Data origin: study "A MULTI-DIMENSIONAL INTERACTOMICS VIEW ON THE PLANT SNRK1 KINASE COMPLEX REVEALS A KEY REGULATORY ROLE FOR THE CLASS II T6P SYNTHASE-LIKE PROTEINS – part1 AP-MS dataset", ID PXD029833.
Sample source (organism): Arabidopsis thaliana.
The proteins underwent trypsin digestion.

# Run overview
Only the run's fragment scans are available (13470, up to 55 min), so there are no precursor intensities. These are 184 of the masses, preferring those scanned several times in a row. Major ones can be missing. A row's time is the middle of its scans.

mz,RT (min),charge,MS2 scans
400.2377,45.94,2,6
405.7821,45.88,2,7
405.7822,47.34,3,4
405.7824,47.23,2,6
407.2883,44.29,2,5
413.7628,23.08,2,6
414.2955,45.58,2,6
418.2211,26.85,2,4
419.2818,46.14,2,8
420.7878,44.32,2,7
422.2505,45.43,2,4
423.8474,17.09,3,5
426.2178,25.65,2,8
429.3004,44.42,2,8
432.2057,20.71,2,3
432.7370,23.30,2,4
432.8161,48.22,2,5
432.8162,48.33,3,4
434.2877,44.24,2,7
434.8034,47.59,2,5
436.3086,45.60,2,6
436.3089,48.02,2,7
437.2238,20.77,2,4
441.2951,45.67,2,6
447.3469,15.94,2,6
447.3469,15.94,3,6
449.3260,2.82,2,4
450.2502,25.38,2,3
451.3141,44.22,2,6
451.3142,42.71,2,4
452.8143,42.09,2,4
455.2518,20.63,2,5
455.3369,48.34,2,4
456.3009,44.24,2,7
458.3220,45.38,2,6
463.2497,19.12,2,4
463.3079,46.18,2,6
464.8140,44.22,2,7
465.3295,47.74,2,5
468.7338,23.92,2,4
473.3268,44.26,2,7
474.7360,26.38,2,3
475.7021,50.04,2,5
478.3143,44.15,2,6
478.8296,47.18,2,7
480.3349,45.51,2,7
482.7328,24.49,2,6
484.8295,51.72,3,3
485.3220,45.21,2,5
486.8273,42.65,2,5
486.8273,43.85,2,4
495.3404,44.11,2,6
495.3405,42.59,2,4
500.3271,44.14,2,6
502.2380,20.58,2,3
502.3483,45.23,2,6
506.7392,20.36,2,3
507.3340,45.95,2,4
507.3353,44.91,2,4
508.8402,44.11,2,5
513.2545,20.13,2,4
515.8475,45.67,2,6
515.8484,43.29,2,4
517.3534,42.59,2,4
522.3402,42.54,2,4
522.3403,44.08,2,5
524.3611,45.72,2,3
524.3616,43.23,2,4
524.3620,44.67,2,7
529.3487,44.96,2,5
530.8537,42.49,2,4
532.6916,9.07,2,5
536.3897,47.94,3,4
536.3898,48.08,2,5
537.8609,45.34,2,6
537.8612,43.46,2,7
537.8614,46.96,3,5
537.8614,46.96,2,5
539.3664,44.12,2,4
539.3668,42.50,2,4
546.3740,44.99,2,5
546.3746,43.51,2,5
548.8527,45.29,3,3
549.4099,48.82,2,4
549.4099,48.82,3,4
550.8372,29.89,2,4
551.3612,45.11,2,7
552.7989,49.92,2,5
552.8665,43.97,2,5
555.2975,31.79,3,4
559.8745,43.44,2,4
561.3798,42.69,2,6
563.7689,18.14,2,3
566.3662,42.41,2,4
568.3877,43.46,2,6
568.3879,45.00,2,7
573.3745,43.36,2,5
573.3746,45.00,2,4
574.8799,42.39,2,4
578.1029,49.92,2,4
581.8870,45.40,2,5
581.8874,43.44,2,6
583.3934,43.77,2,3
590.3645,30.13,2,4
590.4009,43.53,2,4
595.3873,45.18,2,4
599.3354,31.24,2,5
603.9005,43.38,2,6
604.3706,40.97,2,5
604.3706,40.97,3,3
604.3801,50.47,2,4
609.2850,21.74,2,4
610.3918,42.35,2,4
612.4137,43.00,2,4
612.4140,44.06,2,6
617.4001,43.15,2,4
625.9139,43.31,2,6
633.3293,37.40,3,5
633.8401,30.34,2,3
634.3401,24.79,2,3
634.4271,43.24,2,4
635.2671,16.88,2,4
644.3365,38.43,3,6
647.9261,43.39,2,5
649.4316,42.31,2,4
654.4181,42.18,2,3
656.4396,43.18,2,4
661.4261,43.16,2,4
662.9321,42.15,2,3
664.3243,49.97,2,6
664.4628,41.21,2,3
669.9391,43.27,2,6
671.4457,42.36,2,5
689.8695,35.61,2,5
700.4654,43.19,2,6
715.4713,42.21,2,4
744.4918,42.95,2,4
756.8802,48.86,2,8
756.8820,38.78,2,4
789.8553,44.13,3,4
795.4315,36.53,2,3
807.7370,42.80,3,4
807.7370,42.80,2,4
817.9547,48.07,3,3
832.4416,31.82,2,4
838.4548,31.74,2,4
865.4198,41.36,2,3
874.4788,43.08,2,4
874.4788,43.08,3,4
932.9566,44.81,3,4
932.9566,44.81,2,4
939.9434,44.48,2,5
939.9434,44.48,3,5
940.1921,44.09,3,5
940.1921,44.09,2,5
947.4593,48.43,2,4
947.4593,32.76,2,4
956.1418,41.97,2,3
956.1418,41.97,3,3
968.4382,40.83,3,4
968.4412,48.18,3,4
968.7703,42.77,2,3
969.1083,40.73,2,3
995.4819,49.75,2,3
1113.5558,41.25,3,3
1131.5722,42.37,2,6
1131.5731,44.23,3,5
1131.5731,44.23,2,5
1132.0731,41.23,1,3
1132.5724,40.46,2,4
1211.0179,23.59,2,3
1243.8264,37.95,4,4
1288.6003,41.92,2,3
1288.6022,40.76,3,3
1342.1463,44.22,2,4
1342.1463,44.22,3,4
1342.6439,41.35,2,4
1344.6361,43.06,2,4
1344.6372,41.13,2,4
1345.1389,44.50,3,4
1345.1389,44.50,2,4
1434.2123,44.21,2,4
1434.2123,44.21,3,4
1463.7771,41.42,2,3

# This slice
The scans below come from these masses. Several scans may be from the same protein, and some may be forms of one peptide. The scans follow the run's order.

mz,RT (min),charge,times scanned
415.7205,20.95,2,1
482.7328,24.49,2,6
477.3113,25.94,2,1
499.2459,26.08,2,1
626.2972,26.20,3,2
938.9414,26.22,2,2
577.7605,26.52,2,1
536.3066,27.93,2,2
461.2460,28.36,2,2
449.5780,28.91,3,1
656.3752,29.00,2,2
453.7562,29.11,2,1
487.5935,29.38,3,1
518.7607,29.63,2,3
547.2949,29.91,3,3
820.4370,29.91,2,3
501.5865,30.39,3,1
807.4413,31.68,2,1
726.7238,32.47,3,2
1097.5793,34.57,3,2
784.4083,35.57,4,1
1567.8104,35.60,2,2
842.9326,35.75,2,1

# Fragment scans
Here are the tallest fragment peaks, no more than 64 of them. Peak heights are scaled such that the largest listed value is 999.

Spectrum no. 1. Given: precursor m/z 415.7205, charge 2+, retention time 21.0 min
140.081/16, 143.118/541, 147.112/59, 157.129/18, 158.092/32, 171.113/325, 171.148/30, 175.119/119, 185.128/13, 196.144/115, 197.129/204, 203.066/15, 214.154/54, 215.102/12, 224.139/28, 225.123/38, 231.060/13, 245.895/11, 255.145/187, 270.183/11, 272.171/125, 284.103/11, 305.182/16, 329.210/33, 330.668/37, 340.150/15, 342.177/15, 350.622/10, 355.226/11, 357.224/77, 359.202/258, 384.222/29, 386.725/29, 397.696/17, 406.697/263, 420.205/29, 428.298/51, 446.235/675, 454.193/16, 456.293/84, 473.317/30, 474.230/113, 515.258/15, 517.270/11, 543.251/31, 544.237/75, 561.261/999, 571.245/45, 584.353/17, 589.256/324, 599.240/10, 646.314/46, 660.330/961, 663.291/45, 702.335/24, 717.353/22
Peptide candidates:
- AVVDSSPR	99%
From: Probable alpha,alpha-trehalose-phosphate synthase [UDP-forming] 8 (TPS8, Q0WUI9)
Peak annotations:
- y5, 561.261
- y6, 660.330
- y4, 446.235
- a2, 143.118
- b2, 171.113
- y3, 359.202
- y2-NH3, 255.145
- y2, 272.171
- y1, 175.119
- y5-NH3, 544.237
- y6++, 330.668
- y1-NH3, 158.092
- y5-H2O, 543.251
- y3-NH3, 342.177
- internal-DS, 203.066
- internal-VD, 215.102
- b3, 270.183

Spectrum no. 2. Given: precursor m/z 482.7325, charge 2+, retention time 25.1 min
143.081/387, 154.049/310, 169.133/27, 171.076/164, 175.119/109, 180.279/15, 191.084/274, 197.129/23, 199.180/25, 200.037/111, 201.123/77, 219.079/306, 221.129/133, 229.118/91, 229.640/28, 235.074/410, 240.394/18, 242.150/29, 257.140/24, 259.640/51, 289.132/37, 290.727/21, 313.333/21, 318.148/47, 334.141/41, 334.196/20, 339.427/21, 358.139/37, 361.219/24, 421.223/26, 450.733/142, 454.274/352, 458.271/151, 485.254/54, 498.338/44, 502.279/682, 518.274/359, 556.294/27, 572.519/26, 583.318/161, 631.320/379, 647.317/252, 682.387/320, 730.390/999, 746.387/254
Peptide candidates:
- SM[Oxidation]VEPVMR	95%
From: Probable alpha,alpha-trehalose-phosphate synthase [UDP-forming] 8 (TPS8, Q0WUI9)
Peak annotations:
- y6, 730.390
- y4, 502.279
- b2, 235.074
- y5, 631.320
- b2-CH4SO, 171.076
- prec-CH4SO++, 450.733
- y1, 175.119
- y4-NH3, 485.254
- b3, 334.141
- y2-NH3, 289.132

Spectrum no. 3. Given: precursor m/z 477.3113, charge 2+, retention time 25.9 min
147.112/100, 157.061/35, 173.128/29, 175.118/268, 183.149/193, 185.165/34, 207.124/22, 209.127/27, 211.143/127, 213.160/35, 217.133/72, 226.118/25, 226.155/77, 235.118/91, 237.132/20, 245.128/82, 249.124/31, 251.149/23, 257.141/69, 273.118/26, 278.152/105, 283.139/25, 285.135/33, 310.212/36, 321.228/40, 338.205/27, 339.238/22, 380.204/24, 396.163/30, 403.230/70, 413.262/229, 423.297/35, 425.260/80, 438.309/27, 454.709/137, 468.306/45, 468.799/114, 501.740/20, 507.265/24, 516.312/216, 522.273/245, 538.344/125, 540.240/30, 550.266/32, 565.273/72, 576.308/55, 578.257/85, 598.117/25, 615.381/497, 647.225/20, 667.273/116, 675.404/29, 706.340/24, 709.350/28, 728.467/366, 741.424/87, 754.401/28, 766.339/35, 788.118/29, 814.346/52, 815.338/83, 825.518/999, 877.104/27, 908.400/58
Peptide candidates:
- KPIVLIDR	99%
From: Probable alpha,alpha-trehalose-phosphate synthase [UDP-forming] 8 (TPS8, Q0WUI9)
Peak annotations:
- y7, 825.518
- y5, 615.381
- y6, 728.467
- y1, 175.118
- y7++, 413.262
- y4, 516.312
- b4-NH3++, 211.143
- prec-NH3++, 468.799
- b2, 226.155
- y3, 403.230
- prec-H2O++, 468.306
- b3-H2O, 321.228
- internal-PIV, 310.212
- internal-IV, 213.160
- internal-PIVL, 423.297
- internal-IV-CO, 185.165
- b2-NH3, 209.127
- b4, 438.309
- y2-NH3, 273.118
- b3, 339.238

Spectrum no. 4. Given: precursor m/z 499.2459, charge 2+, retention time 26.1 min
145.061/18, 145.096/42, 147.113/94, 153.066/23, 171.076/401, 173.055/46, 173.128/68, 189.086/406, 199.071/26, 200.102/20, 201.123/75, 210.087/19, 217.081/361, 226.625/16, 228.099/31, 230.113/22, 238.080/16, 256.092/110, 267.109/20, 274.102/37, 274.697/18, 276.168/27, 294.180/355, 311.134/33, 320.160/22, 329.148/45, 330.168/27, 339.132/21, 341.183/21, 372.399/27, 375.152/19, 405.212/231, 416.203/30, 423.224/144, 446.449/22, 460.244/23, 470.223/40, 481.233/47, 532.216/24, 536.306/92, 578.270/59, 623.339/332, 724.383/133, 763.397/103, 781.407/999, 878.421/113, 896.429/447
Peptide candidates:
- TDGTSIEFK	99%
From: Probable alpha,alpha-trehalose-phosphate synthase [UDP-forming] 8 (TPS8, Q0WUI9)
Peak annotations:
- y7, 781.407
- y8, 896.429
- a2, 189.086
- b2, 217.081
- y2, 294.180
- y5, 623.339
- y3-H2O, 405.212
- y3, 423.224
- y6, 724.383
- y8-H2O, 878.421
- b3-H2O, 256.092
- y7-H2O, 763.397
- y1, 147.113
- y4, 536.306
- internal-SI, 201.123
- internal-SI-CO, 173.128
- internal-DG, 173.055
- b3, 274.102
- y2-H2O, 276.168
- internal-SIE, 330.168
- b2-H2O, 199.071
- b4, 375.152
- internal-DG-CO, 145.061

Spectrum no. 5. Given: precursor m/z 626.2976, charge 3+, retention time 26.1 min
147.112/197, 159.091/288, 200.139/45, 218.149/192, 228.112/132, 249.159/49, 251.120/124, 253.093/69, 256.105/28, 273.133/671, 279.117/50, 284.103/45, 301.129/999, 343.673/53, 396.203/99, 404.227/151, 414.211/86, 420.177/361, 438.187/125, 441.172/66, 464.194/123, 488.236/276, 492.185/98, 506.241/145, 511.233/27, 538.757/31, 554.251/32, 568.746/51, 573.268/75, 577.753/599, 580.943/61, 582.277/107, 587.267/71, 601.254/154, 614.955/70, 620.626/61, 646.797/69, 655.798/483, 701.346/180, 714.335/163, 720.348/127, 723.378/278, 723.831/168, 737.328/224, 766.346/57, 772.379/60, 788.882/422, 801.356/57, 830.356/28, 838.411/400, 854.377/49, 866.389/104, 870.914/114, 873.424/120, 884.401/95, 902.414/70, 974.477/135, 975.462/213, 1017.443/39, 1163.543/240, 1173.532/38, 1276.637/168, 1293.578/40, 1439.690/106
Peptide candidates:
- HYHYISTHDVGYWAK	99%
From: Probable alpha,alpha-trehalose-phosphate synthase [UDP-forming] 8 (TPS8, Q0WUI9)
Peak annotations:
- b2, 301.129
- a2, 273.133
- b9++, 577.753
- b11++, 655.798
- y13++, 788.882
- y7, 838.411
- b3-H2O, 420.177
- immonium W, 159.091
- y6, 723.378
- y8++, 488.236
- y10, 1163.543
- b12++, 737.328
- y8, 975.462
- y1, 147.112
- y2, 218.149
- y11, 1276.637
- b5, 714.335
- b4, 601.254
- y3, 404.227
- internal-VGYW, 506.241
- y12++, 720.348
- b3, 438.187
- internal-YHY, 464.194
- y10++, 582.277
- y12, 1439.690
- b7-H2O, 884.401
- internal-HYI, 414.211
- y10-H2O++, 573.268
- b7, 902.414
- internal-HD, 253.093
- b11-H2O++, 646.797
- internal-STHD, 441.172
- prec-NH3+++, 620.626
- b6, 801.356
- b9-H2O++, 568.746
- y2-H2O, 200.139
- y9++, 538.757
- b8-H2O++, 511.233

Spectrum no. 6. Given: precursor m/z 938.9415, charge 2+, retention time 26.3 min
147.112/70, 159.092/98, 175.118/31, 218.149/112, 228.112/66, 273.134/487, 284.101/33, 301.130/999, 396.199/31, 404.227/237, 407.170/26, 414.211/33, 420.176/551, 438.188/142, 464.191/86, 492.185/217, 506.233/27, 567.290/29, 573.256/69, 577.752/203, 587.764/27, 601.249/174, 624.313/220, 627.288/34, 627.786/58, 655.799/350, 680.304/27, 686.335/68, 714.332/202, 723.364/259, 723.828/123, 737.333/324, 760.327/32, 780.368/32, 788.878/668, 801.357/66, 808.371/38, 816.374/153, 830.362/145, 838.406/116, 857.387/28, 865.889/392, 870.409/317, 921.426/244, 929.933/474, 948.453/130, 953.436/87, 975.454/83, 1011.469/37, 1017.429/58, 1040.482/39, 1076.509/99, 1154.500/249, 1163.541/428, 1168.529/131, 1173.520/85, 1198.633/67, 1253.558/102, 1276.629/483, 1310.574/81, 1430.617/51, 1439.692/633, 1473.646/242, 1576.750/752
Same neutral mass as scan 5, in a different charge state and at about the same time. The peaks in common include that scan's y2, y3, y7, y8, y10, y11, y12 and y13++.
Peptide candidates:
- HYHYISTHDVGYWAK	99%
From: Probable alpha,alpha-trehalose-phosphate synthase [UDP-forming] 8 (TPS8, Q0WUI9)
Peak annotations:
- b2, 301.130
- y13, 1576.750
- y13++, 788.878
- y12, 1439.692
- b3-H2O, 420.176
- a2, 273.134
- y11, 1276.629
- prec-H2O++, 929.933
- y10, 1163.541
- b14++, 865.889
- b11++, 655.799
- b12++, 737.333
- y14++, 870.409
- b9, 1154.500
- b12, 1473.646
- y3, 404.227
- y5, 624.313
- b9++, 577.752
- b5, 714.332
- b4, 601.249
- b13++, 830.362
- b3, 438.188
- y7, 838.406
- y2, 218.149
- b10, 1253.558
- y9, 1076.509
- immonium W, 159.092
- internal-YHY, 464.191
- y8, 975.454
- b11, 1310.574
- y1, 147.112
- a4, 573.256
- a5, 686.335
- b6, 801.357
- b10++, 627.288
- internal-HYI, 414.211
- y13-NH3++, 780.368
- y4, 567.290
- internal-GYW, 407.170

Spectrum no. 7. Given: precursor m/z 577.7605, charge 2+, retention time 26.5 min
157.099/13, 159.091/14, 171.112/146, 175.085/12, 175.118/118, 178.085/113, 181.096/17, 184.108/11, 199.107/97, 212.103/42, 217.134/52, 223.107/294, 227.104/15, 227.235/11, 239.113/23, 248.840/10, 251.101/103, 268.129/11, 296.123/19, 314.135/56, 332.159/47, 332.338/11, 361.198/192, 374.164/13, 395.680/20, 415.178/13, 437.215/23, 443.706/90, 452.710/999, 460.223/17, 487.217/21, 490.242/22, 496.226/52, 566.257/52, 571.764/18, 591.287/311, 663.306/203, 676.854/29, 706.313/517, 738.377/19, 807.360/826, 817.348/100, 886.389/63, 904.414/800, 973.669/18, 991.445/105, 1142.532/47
Peptide candidates:
- YSPTDTEWR	99%
From: Probable alpha,alpha-trehalose-phosphate synthase [UDP-forming] 8 (TPS8, Q0WUI9)
Peak annotations:
- y7++, 452.710
- y6, 807.360
- y7, 904.414
- y5, 706.313
- y4, 591.287
- a2, 223.107
- y2, 361.198
- internal-PT-CO, 171.112
- y1, 175.118
- y8, 991.445
- b2, 251.101
- internal-PT, 199.107
- y7-H2O++, 443.706
- internal-PTD, 314.135
- y8++, 496.226
- y3, 490.242
- y8-H2O++, 487.217
- internal-PTD-H2O, 296.123
- internal-PT-H2O, 181.096
- immonium W, 159.091
- internal-PTDT, 415.178

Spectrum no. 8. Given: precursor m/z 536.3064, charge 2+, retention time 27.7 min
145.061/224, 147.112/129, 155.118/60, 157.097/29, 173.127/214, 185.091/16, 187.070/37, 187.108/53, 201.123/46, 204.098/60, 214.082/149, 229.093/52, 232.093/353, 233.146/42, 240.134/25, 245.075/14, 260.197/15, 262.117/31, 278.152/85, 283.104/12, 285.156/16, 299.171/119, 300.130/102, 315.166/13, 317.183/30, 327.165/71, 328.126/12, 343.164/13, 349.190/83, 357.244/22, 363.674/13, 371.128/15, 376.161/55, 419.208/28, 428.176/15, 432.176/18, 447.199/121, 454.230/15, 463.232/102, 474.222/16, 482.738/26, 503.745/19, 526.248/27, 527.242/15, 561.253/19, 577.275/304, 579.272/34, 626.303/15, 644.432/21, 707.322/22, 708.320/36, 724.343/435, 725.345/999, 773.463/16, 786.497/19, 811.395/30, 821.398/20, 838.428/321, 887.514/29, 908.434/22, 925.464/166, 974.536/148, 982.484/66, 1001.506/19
Peptide candidates:
- PSNEVVSVLK	90%
From: Probable alpha,alpha-trehalose-phosphate synthase [UDP-forming] 8 (TPS8, Q0WUI9)
Peak annotations:
- y9, 974.536
- y1, 147.112
- y8, 887.514
- a2, 157.097
- y6, 644.432
- b2, 185.091
- y7, 773.463
- b6, 626.303
- y2, 260.197
- b5, 527.242
- b4, 428.176

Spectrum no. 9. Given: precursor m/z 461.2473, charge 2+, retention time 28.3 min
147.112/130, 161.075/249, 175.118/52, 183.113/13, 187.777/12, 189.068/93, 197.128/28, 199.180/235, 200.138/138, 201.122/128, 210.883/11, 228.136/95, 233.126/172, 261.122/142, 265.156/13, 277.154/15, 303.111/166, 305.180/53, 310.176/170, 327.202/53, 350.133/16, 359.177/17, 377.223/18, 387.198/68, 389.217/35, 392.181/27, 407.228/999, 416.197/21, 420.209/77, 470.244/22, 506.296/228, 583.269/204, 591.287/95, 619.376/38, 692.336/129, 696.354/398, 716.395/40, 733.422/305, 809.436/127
Peptide candidates:
- GMNLVPYK	99%
From: Probable alpha,alpha-trehalose-phosphate synthase [UDP-forming] 8 (TPS8, Q0WUI9) (or a close relative)
Peak annotations:
- y3, 407.228
- y6, 733.422
- a2, 161.075
- y4, 506.296
- internal-PY-CO, 233.126
- y2, 310.176
- b3, 303.111
- internal-PY, 261.122
- internal-NL-CO, 200.138
- y1, 147.112
- internal-NL, 228.136
- b2, 189.068
- internal-NLV, 327.202
- y6-NH3, 716.395
- y5, 619.376
- y3-H2O, 389.217
- internal-VP, 197.128
- b4, 416.197
- internal-MNL, 359.177

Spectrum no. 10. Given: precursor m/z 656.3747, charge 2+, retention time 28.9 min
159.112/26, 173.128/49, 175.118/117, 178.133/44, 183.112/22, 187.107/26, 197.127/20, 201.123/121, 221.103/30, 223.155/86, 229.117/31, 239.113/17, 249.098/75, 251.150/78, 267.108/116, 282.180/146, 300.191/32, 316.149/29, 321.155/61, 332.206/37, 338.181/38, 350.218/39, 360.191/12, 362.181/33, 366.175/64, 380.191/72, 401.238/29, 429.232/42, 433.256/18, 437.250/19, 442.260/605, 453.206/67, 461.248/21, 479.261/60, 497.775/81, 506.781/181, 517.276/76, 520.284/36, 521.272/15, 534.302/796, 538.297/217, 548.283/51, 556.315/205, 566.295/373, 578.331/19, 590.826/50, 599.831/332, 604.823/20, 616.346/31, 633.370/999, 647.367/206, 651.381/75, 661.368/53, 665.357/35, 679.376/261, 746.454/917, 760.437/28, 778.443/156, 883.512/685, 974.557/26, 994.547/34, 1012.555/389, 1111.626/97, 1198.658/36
Peptide candidates:
- LSVEHIVPVYR	99%
From: Probable alpha,alpha-trehalose-phosphate synthase [UDP-forming] 8 (TPS8, Q0WUI9)
Peak annotations:
- y5, 633.370
- y6, 746.454
- y4, 534.302
- y7, 883.512
- y7++, 442.260
- y8, 1012.555
- b5, 566.295
- y10++, 599.831
- b6, 679.376
- a5, 538.297
- prec-H2O++, 647.367
- y9++, 556.315
- y8++, 506.781
- b7, 778.443
- b3-H2O, 282.180
- b2, 201.123
- y1, 175.118
- internal-EH, 267.108
- y9, 1111.626
- internal-HI-CO, 223.155
- y8-H2O++, 497.775
- internal-HI, 251.150
- y4-NH3, 517.276
- a6, 651.381
- internal-EH-H2O, 249.098
- internal-EHI, 380.191
- internal-SVEH, 453.206
- internal-VEH, 366.175
- y2-NH3, 321.155
- internal-VEHI, 479.261
- b6-H2O, 661.368
- b5-H2O, 548.283
- y10-H2O++, 590.826
- a2, 173.128
- b4, 429.232
- internal-HIV, 350.218
- y2, 338.181
- y10, 1198.658
- y8-H2O, 994.547
- internal-EHI-H2O, 362.181
- b3, 300.191
- internal-VE, 229.117
- y5-NH3, 616.346
- internal-SVE, 316.149
- a4, 401.238
- b7-H2O, 760.437
- internal-SV-CO, 159.112
- internal-SV, 187.107
- b9, 974.557
- b2-H2O, 183.112
- internal-VP, 197.127
- y3, 437.250
- internal-EH-CO, 239.113
- internal-PVY, 360.191

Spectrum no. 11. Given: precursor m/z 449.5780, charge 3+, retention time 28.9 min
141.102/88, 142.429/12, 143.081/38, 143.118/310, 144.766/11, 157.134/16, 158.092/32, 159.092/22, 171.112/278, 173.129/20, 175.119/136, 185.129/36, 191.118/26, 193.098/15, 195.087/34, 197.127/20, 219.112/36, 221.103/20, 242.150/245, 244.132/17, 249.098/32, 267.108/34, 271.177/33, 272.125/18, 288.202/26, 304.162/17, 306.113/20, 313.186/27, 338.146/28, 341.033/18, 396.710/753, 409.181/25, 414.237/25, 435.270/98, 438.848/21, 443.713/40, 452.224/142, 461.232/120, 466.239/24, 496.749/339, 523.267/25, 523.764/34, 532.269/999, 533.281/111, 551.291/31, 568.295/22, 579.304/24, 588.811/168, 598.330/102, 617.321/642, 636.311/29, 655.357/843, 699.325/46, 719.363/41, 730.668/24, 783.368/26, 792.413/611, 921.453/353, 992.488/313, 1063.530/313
Peptide candidates:
- LGIAAEHGYFLR	35%
- LGIAAEHGYFIR	30%
- LGLAAEHGYFIR	30%
From: Probable alpha,alpha-trehalose-phosphate synthase [UDP-forming] 8 (TPS8, Q0WUI9) (or a close relative)
Peak annotations for the leading candidate:
- y9++, 532.269
- y5, 655.357
- y6++, 396.710
- y11++, 617.321
- y6, 792.413
- y7, 921.453
- y8++, 496.749
- y8, 992.488
- y9, 1063.530
- a2, 143.118
- b2, 171.112
- internal-GIA, 242.150
- y10++, 588.811
- y7-H2O++, 452.224
- y1, 175.119
- y7++, 461.232
- y4, 598.330
- y3, 435.270
- internal-AA, 143.081
- internal-IA, 185.129
- internal-HG, 195.087
- internal-EH, 267.108
- y2-NH3, 271.177
- y1-NH3, 158.092
- internal-EH-H2O, 249.098
- internal-AEH, 338.146
- internal-GIAA, 313.186
- y2, 288.202
- internal-AAEH, 409.181
- y9-H2O++, 523.267
- internal-AAE, 272.125
- internal-IA-CO, 157.134

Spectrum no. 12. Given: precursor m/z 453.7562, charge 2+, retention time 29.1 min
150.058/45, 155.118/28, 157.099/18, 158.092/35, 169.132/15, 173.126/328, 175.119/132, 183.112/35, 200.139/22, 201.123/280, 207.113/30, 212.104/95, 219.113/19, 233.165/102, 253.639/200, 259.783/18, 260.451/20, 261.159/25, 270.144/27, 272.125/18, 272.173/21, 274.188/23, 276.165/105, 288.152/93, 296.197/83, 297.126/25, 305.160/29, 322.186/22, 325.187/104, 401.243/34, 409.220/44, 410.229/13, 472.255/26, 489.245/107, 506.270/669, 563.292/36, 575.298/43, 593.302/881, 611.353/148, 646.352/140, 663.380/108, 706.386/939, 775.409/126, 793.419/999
Peptide candidates:
- LSLSPSFR	99%
From: Probable alpha,alpha-trehalose-phosphate synthase [UDP-forming] 8 (TPS8, Q0WUI9) (or a close relative)
Peak annotations:
- y7, 793.419
- y6, 706.386
- y5, 593.302
- y4, 506.270
- a2, 173.126
- b2, 201.123
- y4++, 253.639
- y1, 175.119
- y7-H2O, 775.409
- y4-NH3, 489.245
- y5-H2O++, 288.152
- b3-H2O, 296.197
- y3, 409.220
- b2-H2O, 183.112
- y1-NH3, 158.092
- b4, 401.243
- y2-NH3, 305.160
- y2, 322.186
- internal-SPS, 272.125

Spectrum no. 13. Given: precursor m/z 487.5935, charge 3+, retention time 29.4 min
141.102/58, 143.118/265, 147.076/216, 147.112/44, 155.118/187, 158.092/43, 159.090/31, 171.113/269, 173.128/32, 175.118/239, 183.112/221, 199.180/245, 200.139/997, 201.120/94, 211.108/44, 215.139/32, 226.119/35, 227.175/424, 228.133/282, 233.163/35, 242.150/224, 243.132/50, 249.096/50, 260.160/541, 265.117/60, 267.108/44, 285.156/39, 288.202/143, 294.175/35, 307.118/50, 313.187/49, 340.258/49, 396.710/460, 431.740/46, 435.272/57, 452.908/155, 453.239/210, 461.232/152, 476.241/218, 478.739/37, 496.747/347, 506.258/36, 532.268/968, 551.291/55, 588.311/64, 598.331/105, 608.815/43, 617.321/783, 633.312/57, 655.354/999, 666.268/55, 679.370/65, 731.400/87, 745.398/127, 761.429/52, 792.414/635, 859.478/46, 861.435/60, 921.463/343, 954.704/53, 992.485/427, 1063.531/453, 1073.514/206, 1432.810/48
Peptide candidates:
- NLGIAAEHGYFIR	50%
- NLGLAAEHGYFIR	50%
From: Probable alpha,alpha-trehalose-phosphate synthase [UDP-forming] 8 (TPS8, Q0WUI9) (or a close relative)
Peak annotations for the leading candidate:
- y5, 655.354
- a2, 200.139
- y9++, 532.268
- y11++, 617.321
- y6, 792.414
- y6++, 396.710
- y9, 1063.531
- y8, 992.485
- y8++, 496.747
- y7, 921.463
- b2, 228.133
- internal-LG, 171.113
- internal-LG-CO, 143.118
- y1, 175.118
- internal-GIA, 242.150
- y7++, 461.232
- y2, 288.202
- y4, 598.331
- y3, 435.272
- internal-EH-H2O, 249.096
- internal-GIAA, 313.187
- internal-EH, 267.108
- b2-NH3, 211.108
- y1-NH3, 158.092
- b3, 285.156

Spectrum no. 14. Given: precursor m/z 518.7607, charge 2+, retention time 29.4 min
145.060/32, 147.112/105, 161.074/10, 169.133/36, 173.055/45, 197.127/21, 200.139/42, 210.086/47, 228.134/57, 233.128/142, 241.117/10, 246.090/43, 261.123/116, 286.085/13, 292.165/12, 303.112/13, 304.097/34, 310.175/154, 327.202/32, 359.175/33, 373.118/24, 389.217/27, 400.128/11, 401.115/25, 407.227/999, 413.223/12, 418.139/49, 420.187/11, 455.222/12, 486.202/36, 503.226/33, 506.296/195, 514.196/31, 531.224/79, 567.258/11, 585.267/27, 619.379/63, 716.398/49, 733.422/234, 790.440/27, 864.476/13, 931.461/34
Compared with scan 9, this peptide measures about 115.03 Da heavier. Recurring here: scan 9's y1, y2, y3, y4, y5 and y6. Shifted by that mass: that scan's b2 to 304.097 (b3 here), b3 to 418.139 (b4 here), b4 to 531.224 (b5 here).
Peptide candidates:
- DGMNLVPYK	99%
From: Probable alpha,alpha-trehalose-phosphate synthase [UDP-forming] 8 (TPS8, Q0WUI9) (or a close relative)
Peak annotations:
- y3, 407.227
- y6, 733.422
- y4, 506.296
- y2, 310.175
- internal-PY-CO, 233.128
- internal-PY, 261.123
- y1, 147.112
- b5, 531.224
- y5, 619.379
- internal-NL, 228.134
- y6-NH3, 716.398
- b4, 418.139
- b2, 173.055
- internal-MN, 246.090
- internal-NL-CO, 200.139
- internal-VP-CO, 169.133
- b3, 304.097
- a5, 503.226
- internal-MNL, 359.175
- a2, 145.060
- internal-NLV, 327.202
- b5-NH3, 514.196
- y3-H2O, 389.217
- b4-NH3, 401.115
- internal-VP, 197.127
- internal-GMN, 303.112
- b3-H2O, 286.085
- y2-H2O, 292.165
- b4-H2O, 400.128

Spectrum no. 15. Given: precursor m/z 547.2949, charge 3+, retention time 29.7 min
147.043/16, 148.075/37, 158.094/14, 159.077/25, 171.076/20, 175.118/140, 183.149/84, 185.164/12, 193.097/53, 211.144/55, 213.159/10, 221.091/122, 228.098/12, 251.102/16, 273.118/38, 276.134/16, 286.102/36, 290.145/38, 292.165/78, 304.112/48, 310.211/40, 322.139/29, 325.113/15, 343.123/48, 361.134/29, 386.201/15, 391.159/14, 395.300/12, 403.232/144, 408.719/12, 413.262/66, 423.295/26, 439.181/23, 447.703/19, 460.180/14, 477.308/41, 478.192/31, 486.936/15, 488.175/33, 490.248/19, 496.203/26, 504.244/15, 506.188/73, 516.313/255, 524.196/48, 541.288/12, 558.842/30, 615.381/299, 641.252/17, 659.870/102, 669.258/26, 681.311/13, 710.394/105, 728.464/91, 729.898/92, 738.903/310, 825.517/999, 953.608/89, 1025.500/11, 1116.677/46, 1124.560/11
Against scan 3, the neutral mass is about 686.25 Da heavier. The peaks in common include scan 3's y1, y3, y4, y5, y6, y7 and y7++. Shifted by that mass: scan 3's b3 to 1025.500 (b9 here), b4 to 1124.560 (b10 here).
Peptide candidates:
- YGTSDYKPIVLIDR	99%
From: Probable alpha,alpha-trehalose-phosphate synthase [UDP-forming] 8 (TPS8, Q0WUI9)
Peak annotations:
- y7, 825.517
- y13++, 738.903
- y5, 615.381
- y4, 516.313
- y3, 403.232
- y1, 175.118
- b2, 221.091
- y12++, 710.394
- y11++, 659.870
- y13-H2O++, 729.898
- y6, 728.464
- y8, 953.608
- internal-PI-CO, 183.149
- internal-YK, 292.165
- b5-H2O, 506.188
- y7++, 413.262
- internal-PI, 211.144
- a2, 193.097
- internal-TSD, 304.112
- b5, 524.196
- y9, 1116.677
- y8++, 477.308
- internal-PIV, 310.211
- y2-NH3, 273.118
- y2, 290.145
- internal-TSD-H2O, 286.102
- y9++, 558.842
- b3, 322.139
- internal-GTSD, 361.134
- internal-PIVL, 423.295
- a5, 496.203
- internal-GT, 159.077
- b8-H2O++, 447.703
- y3-NH3, 386.201
- b9-H2O++, 504.244
- b4-H2O, 391.159
- y1-NH3, 158.094
- internal-IV-CO, 185.164
- prec-H2O+++, 541.288
- b9, 1025.500
- b10, 1124.560
- internal-IV, 213.159

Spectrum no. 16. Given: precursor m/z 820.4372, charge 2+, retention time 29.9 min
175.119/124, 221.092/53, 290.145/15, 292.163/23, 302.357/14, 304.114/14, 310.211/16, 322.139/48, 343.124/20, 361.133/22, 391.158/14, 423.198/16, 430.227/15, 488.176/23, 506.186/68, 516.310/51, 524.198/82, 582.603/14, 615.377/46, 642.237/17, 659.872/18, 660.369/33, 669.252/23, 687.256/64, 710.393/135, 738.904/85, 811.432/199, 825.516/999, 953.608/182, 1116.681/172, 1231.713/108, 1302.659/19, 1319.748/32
The same neutral mass as scan 15, at another charge and at about the same time. The peaks in common include scan 15's y4, y5, y7, y8, y9, y11++, y12++ and y13++.
Peptide candidates:
- YGTSDYKPIVLIDR	99%
From: Probable alpha,alpha-trehalose-phosphate synthase [UDP-forming] 8 (TPS8, Q0WUI9)
Peak annotations:
- y7, 825.516
- prec-H2O++, 811.432
- y8, 953.608
- y9, 1116.681
- y12++, 710.393
- y1, 175.119
- y10, 1231.713
- y13++, 738.904
- b5, 524.198
- b5-H2O, 506.186
- b6, 687.256
- b2, 221.092
- y4, 516.310
- b3, 322.139
- y5, 615.377
- internal-YK, 292.163
- b6-H2O, 669.252
- internal-GTSD, 361.133
- y11++, 659.872
- internal-PIV, 310.211
- y2, 290.145
- b4-H2O, 391.158
- internal-TSD, 304.114

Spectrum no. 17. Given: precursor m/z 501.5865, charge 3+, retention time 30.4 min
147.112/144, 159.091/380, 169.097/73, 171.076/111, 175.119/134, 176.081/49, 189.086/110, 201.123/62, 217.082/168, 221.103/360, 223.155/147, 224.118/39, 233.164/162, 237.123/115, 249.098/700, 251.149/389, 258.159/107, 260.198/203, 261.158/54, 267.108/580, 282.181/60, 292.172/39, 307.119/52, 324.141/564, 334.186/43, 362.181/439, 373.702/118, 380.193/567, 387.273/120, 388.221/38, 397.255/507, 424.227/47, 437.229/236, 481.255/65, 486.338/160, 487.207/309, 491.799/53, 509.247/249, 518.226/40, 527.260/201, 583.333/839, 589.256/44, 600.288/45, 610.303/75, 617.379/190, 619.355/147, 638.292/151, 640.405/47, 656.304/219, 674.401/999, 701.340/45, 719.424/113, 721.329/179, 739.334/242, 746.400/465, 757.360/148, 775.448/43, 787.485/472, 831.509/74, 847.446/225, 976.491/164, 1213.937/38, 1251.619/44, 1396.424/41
Peptide candidates:
- EHLFETYWHLK	99%
From: Probable alpha,alpha-trehalose-phosphate synthase [UDP-forming] 8 (TPS8, Q0WUI9)
Peak annotations:
- y4, 583.333
- b2-H2O, 249.098
- b2, 267.108
- b3, 380.193
- y3, 397.255
- y5, 746.400
- b3-H2O, 362.181
- internal-HL, 251.149
- immonium W, 159.091
- internal-YWH, 487.207
- b4-H2O, 509.247
- b6-H2O, 739.334
- internal-WHL, 437.229
- y6, 847.446
- b5, 656.304
- y2, 260.198
- b4, 527.260
- y7, 976.491
- internal-LF-CO, 233.164
- b5-H2O, 638.292
- b6, 757.360
- internal-HL-CO, 223.155
- y1, 147.112
- y5++, 373.702
- y9-NH3++, 610.303
- internal-LF, 261.158
- y6++, 424.227
- y4++, 292.172

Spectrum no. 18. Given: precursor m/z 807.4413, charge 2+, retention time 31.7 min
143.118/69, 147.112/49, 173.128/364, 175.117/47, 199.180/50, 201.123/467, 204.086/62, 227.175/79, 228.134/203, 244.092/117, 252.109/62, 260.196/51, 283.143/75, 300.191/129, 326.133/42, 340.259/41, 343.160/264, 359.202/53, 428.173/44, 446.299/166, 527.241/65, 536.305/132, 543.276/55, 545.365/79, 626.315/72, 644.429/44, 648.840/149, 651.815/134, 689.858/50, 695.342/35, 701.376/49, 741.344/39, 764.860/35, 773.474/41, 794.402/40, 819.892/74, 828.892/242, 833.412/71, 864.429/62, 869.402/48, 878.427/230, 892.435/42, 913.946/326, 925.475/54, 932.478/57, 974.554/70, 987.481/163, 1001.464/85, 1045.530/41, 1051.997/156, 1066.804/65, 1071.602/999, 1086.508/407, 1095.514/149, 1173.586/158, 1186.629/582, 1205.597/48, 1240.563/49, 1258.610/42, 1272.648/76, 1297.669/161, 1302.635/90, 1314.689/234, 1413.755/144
Relative to scan 8, the neutral mass is about 542.27 Da heavier. Shared peaks include that scan's y1, y2, y6, y7 and y9.
Peptide candidates:
- SIVQDPSNEVVSVLK	99%
From: Probable alpha,alpha-trehalose-phosphate synthase [UDP-forming] 8 (TPS8, Q0WUI9)
Peak annotations:
- y10, 1071.602
- y11, 1186.629
- b2, 201.123
- a2, 173.128
- internal-VQD, 343.160
- y12, 1314.689
- internal-VQ, 228.134
- y4, 446.299
- y12-NH3, 1297.669
- y12-H2O++, 648.840
- y13, 1413.755
- y10++, 536.305
- b3, 300.191
- internal-QD, 244.092
- y5, 545.365
- internal-PSNEVV, 626.315
- y9, 974.554
- b5, 543.276
- y2, 260.196
- y1, 147.112
- internal-QDPS, 428.173
- y6, 644.429
- y7, 773.474

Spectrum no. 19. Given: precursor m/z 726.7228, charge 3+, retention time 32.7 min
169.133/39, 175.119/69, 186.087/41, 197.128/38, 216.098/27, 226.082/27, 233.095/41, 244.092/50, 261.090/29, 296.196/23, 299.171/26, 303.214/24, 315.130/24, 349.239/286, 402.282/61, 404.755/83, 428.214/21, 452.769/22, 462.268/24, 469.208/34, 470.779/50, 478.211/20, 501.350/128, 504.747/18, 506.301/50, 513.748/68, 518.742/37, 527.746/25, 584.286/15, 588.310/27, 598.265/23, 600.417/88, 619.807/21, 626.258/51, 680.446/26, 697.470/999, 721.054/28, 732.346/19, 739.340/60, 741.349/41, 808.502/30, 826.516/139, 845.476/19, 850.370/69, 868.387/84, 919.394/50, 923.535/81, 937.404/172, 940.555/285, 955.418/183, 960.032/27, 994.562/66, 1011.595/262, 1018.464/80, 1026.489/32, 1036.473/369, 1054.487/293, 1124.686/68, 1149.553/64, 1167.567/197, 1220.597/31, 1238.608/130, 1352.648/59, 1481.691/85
Peptide candidates:
- EMLDHLESVLANEPVVVKR	99%
From: Probable alpha,alpha-trehalose-phosphate synthase [UDP-forming] 8 (TPS8, Q0WUI9)
Peak annotations:
- y6, 697.470
- b9-H2O, 1036.473
- b9, 1054.487
- y6++, 349.239
- y8, 940.555
- y9, 1011.595
- b10, 1167.567
- b8, 955.418
- b8-H2O, 937.404
- y7, 826.516
- b11, 1238.608
- y4, 501.350
- y5, 600.417
- b13, 1481.691
- b7, 868.387
- y7-H2O++, 404.755
- y8-NH3, 923.535
- y1, 175.119
- b7-H2O, 850.370
- y10, 1124.686
- y9-NH3, 994.562
- b10-H2O, 1149.553
- y3, 402.282
- b6, 739.340
- b12, 1352.648
- b5, 626.258
- internal-NE, 244.092
- y8++, 470.779
- y9++, 506.301
- b13++, 741.349
- a2, 233.095
- internal-AN, 186.087
- internal-PV-CO, 169.133
- internal-PV, 197.128
- b9-H2O++, 518.742
- b8-H2O++, 469.208
- a9, 1026.489
- b11-H2O, 1220.597
- y7-H2O, 808.502
- b2, 261.090
- prec-NH3+++, 721.054
- internal-NE-H2O, 226.082
- internal-NE-CO, 216.098
- y6-NH3, 680.446
- internal-LAN, 299.171
- b9++, 527.746
- y8-NH3++, 462.268
- y2, 303.214
- internal-ANE, 315.130
- a5, 598.265
- internal-PVV, 296.196
- b11++, 619.807
- internal-LANE, 428.214
- b8++, 478.211
- b13-H2O++, 732.346
- y15++, 845.476
- b10++, 584.286

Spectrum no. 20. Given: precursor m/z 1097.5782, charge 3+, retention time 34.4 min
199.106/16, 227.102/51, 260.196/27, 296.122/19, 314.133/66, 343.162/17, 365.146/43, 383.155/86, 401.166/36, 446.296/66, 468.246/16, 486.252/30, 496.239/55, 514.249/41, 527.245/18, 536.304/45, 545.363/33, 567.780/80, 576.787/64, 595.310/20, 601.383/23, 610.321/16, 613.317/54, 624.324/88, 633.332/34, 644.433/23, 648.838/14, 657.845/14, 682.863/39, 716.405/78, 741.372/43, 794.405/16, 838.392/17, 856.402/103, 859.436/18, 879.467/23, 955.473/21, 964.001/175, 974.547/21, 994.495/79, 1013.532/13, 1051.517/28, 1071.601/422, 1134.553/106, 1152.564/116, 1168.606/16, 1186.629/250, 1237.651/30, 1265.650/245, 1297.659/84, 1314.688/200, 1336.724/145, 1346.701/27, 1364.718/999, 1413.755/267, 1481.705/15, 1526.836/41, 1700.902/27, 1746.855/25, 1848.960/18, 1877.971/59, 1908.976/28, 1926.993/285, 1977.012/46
Against scan 18, this peptide measures about 1676.84 Da heavier. Shared peaks include scan 18's y5, y6, y9, y10, y10++, y11, y12 and y13. Moved by the same mass: scan 18's b2 to 1877.971 (b17 here), b3 to 1977.012 (b18 here).
Peptide candidates:
- RAIFLDYDGTLVPESSIVQDPSNEVVSVLK	99%
From: Probable alpha,alpha-trehalose-phosphate synthase [UDP-forming] 8 (TPS8, Q0WUI9)
Peak annotations:
- b12, 1364.718
- y10, 1071.601
- y18, 1926.993
- y13, 1413.755
- y11, 1186.629
- b11, 1265.650
- y12, 1314.688
- y18++, 964.001
- a12, 1336.724
- b10, 1152.564
- b10-H2O, 1134.553
- b11-H2O++, 624.324
- y12-NH3, 1297.659
- b10-H2O++, 567.780
- b8, 994.495
- b6, 716.405
- internal-PES, 314.133
- y4, 446.296
- b10++, 576.787
- b17, 1877.971
- internal-PESSIV, 613.317
- internal-PE, 227.102
- b18, 1977.012
- y10++, 536.304
- y14, 1526.836
- internal-PESSI, 514.249
- b12++, 682.863
- internal-PESS, 401.166
- b11++, 633.332
- y5, 545.363
- a11, 1237.651
- y18-H2O, 1908.976
- b9, 1051.517
- b12-H2O, 1346.701
- y16, 1700.902
- y2, 260.196
- b16-H2O, 1746.855
- y6, 644.433
- b5, 601.383
- b7, 879.467
- y9, 974.547
- internal-PES-H2O, 296.122
- internal-PSNEV, 527.245
- internal-VQD, 343.162
- y11-H2O, 1168.606
- internal-PE-CO, 199.106
- y12++, 657.845
- y12-H2O++, 648.838
- y19++, 1013.532

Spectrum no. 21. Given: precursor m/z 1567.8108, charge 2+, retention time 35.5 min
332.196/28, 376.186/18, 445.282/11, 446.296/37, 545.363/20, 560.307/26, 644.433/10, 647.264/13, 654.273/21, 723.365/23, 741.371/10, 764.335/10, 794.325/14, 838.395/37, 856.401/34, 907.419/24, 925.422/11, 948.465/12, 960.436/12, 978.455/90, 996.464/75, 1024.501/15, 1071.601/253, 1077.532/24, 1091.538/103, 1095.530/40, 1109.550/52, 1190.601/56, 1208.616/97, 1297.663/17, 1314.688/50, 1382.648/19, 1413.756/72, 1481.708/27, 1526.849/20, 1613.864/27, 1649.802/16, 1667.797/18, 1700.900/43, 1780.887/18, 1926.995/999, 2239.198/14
Compared with scan 20, the neutral mass is about 156.11 Da lighter. Shared peaks include that scan's y5, y6, y10, y12, y13, y14, y16 and y18. Moved by the same mass: that scan's b5 to 445.282 (b4 here), b6 to 560.307 (b5 here), b7 to 723.365 (b6 here), b8 to 838.395 (b7 here), b10 to 996.464 (b9 here).
Peptide candidates:
- AIFLDYDGTLVPESSIVQDPSNEVVSVLK	99%
From: Probable alpha,alpha-trehalose-phosphate synthase [UDP-forming] 8 (TPS8, Q0WUI9)
Peak annotations:
- y18, 1926.995
- y10, 1071.601
- b10-H2O, 1091.538
- b11, 1208.616
- b9-H2O, 978.455
- b9, 996.464
- y13, 1413.756
- b11-H2O, 1190.601
- b10, 1109.550
- y12, 1314.688
- y16, 1700.900
- y4, 446.296
- b7, 838.395
- b3, 332.196
- y15, 1613.864
- b5, 560.307
- b6, 723.365
- y14, 1526.849
- y5, 545.363
- internal-FLD, 376.186
- y12-NH3, 1297.663
- b4, 445.282
- y6, 644.433

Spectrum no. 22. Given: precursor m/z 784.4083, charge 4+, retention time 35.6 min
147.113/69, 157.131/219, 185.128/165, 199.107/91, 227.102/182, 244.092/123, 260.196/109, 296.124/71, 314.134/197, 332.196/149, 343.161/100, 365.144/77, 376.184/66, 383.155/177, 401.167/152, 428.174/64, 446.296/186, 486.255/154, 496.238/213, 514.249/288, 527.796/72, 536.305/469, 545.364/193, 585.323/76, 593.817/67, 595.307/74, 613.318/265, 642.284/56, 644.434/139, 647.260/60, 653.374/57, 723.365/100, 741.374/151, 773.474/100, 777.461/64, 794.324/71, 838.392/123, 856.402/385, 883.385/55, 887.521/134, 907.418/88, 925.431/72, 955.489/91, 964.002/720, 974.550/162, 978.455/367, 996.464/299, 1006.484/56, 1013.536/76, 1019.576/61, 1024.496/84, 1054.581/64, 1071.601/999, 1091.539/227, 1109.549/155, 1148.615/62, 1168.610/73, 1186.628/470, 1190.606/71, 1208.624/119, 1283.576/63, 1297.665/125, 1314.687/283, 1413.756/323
The same neutral mass as scan 21, in a different charge state and at about the same time. Recurring here: scan 21's b10, b11, y4, y5, y6, y10, y12 and y13.
Peptide candidates:
- AIFLDYDGTLVPESSIVQDPSNEVVSVLK	99%
From: Probable alpha,alpha-trehalose-phosphate synthase [UDP-forming] 8 (TPS8, Q0WUI9)
Peak annotations:
- y10, 1071.601
- y18++, 964.002
- y11, 1186.628
- y10++, 536.305
- b9-H2O, 978.455
- y13, 1413.756
- b9, 996.464
- internal-PESSI, 514.249
- y12, 1314.687
- internal-PESSIV, 613.318
- b10-H2O, 1091.539
- a2, 157.131
- internal-PES, 314.134
- y5, 545.364
- y4, 446.296
- internal-PE, 227.102
- b2, 185.128
- y9, 974.550
- b10, 1109.549
- internal-PESS, 401.167
- b3, 332.196
- y6, 644.434
- y8, 887.521
- y12-NH3, 1297.665
- b7, 838.392
- internal-QD, 244.092
- b11, 1208.624
- y2, 260.196
- internal-VQD, 343.161
- b6, 723.365
- y7, 773.474
- y18-NH3++, 955.489
- internal-PE-CO, 199.107
- y19++, 1013.536
- y11-H2O, 1168.610
- y10-NH3++, 527.796
- b11-H2O, 1190.606
- internal-PES-H2O, 296.124
- y1, 147.113
- y11++, 593.817
- internal-FLD, 376.184
- y10-NH3, 1054.581
- internal-QDPS, 428.174

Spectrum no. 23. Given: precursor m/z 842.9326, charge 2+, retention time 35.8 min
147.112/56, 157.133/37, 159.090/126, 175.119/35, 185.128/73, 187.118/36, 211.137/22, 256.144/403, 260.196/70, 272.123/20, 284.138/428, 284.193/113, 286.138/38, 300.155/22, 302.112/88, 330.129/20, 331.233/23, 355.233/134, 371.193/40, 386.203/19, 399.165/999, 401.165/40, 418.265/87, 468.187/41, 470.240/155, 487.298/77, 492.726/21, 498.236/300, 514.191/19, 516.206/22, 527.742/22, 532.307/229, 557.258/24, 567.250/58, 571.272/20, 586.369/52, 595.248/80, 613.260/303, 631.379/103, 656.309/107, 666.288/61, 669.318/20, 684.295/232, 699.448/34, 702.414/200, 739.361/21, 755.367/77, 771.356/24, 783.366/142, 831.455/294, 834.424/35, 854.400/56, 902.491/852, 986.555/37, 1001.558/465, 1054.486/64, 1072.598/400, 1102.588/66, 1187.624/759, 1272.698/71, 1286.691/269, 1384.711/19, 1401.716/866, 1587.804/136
Peptide candidates:
- PWDVDAVAEAVNSALK	99%
From: Probable alpha,alpha-trehalose-phosphate synthase [UDP-forming] 8 (TPS8, Q0WUI9)
Peak annotations:
- b3, 399.165
- y14, 1401.716
- y9, 902.491
- y12, 1187.624
- y10, 1001.558
- b2, 284.138
- a2, 256.144
- y11, 1072.598
- b5, 613.260
- b4, 498.236
- y8, 831.455
- y13, 1286.691
- b6, 684.295
- y5, 532.307
- y7, 702.414
- a4, 470.240
- b7, 783.366
- y15, 1587.804
- immonium W, 159.090
- y6, 631.379
- internal-WD, 302.112
- y4, 418.265
- b5-H2O, 595.248
- a7, 755.367
- internal-AL, 185.128
- y2, 260.196
- b10, 1054.486
- b6-H2O, 666.288
- b8, 854.400
- y1, 147.112
- internal-DVDA, 401.165
- internal-AVAE, 371.193
- internal-VDA, 286.138
- internal-AL-CO, 157.133
- prec-NH3++, 834.424
- y3, 331.233
- internal-VAE, 300.155
- internal-WDVD, 516.206
- internal-AEA, 272.123
- internal-DVD, 330.129
- internal-NSAL, 386.203

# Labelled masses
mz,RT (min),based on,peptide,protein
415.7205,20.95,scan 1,AVVDSSPR,TPS8
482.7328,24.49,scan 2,SM[Oxidation]VEPVMR,TPS8
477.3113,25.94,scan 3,KPIVLIDR,TPS8
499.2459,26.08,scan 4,TDGTSIEFK,TPS8
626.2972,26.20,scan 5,HYHYISTHDVGYWAK,TPS8
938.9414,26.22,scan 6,HYHYISTHDVGYWAK,TPS8
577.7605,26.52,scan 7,YSPTDTEWR,TPS8
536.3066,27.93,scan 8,PSNEVVSVLK,TPS8
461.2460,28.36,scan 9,GMNLVPYK,TPS8 (or a close relative)
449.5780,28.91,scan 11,LGIAAEHGYFLR (I or L uncertain),TPS8 (or a close relative)
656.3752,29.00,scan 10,LSVEHIVPVYR,TPS8
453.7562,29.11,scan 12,LSLSPSFR,TPS8 (or a close relative)
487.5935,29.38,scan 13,NLGIAAEHGYFIR (I or L uncertain),TPS8 (or a close relative)
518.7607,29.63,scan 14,DGMNLVPYK,TPS8 (or a close relative)
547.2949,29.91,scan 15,YGTSDYKPIVLIDR,TPS8
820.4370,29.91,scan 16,YGTSDYKPIVLIDR,TPS8
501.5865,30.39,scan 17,EHLFETYWHLK,TPS8
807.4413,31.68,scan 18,SIVQDPSNEVVSVLK,TPS8
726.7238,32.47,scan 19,EMLDHLESVLANEPVVVKR,TPS8
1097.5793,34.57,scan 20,RAIFLDYDGTLVPESSIVQDPSNEVVSVLK,TPS8
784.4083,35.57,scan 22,AIFLDYDGTLVPESSIVQDPSNEVVSVLK,TPS8
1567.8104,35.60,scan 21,AIFLDYDGTLVPESSIVQDPSNEVVSVLK,TPS8
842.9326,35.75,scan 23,PWDVDAVAEAVNSALK,TPS8

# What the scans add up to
- Scans 1, 2, 3, 4, 5, 6, 7, 8, 9, 10, 11, 12, 13, 14, 15, 16, 17, 18, 19, 20, 21, 22 and 23: 20 peptides of Probable alpha,alpha-trehalose-phosphate synthase [UDP-forming] 8 (TPS8, Q0WUI9). These scans cover residues 355-365, 402-415, 439-447, 460-467, 491-506, 519-533, 563-570, 572-582, 587-616, 646-658, 669-685, 691-699 and 721-739 of its 856 residues. 5 of the peptides could also come from a close relative.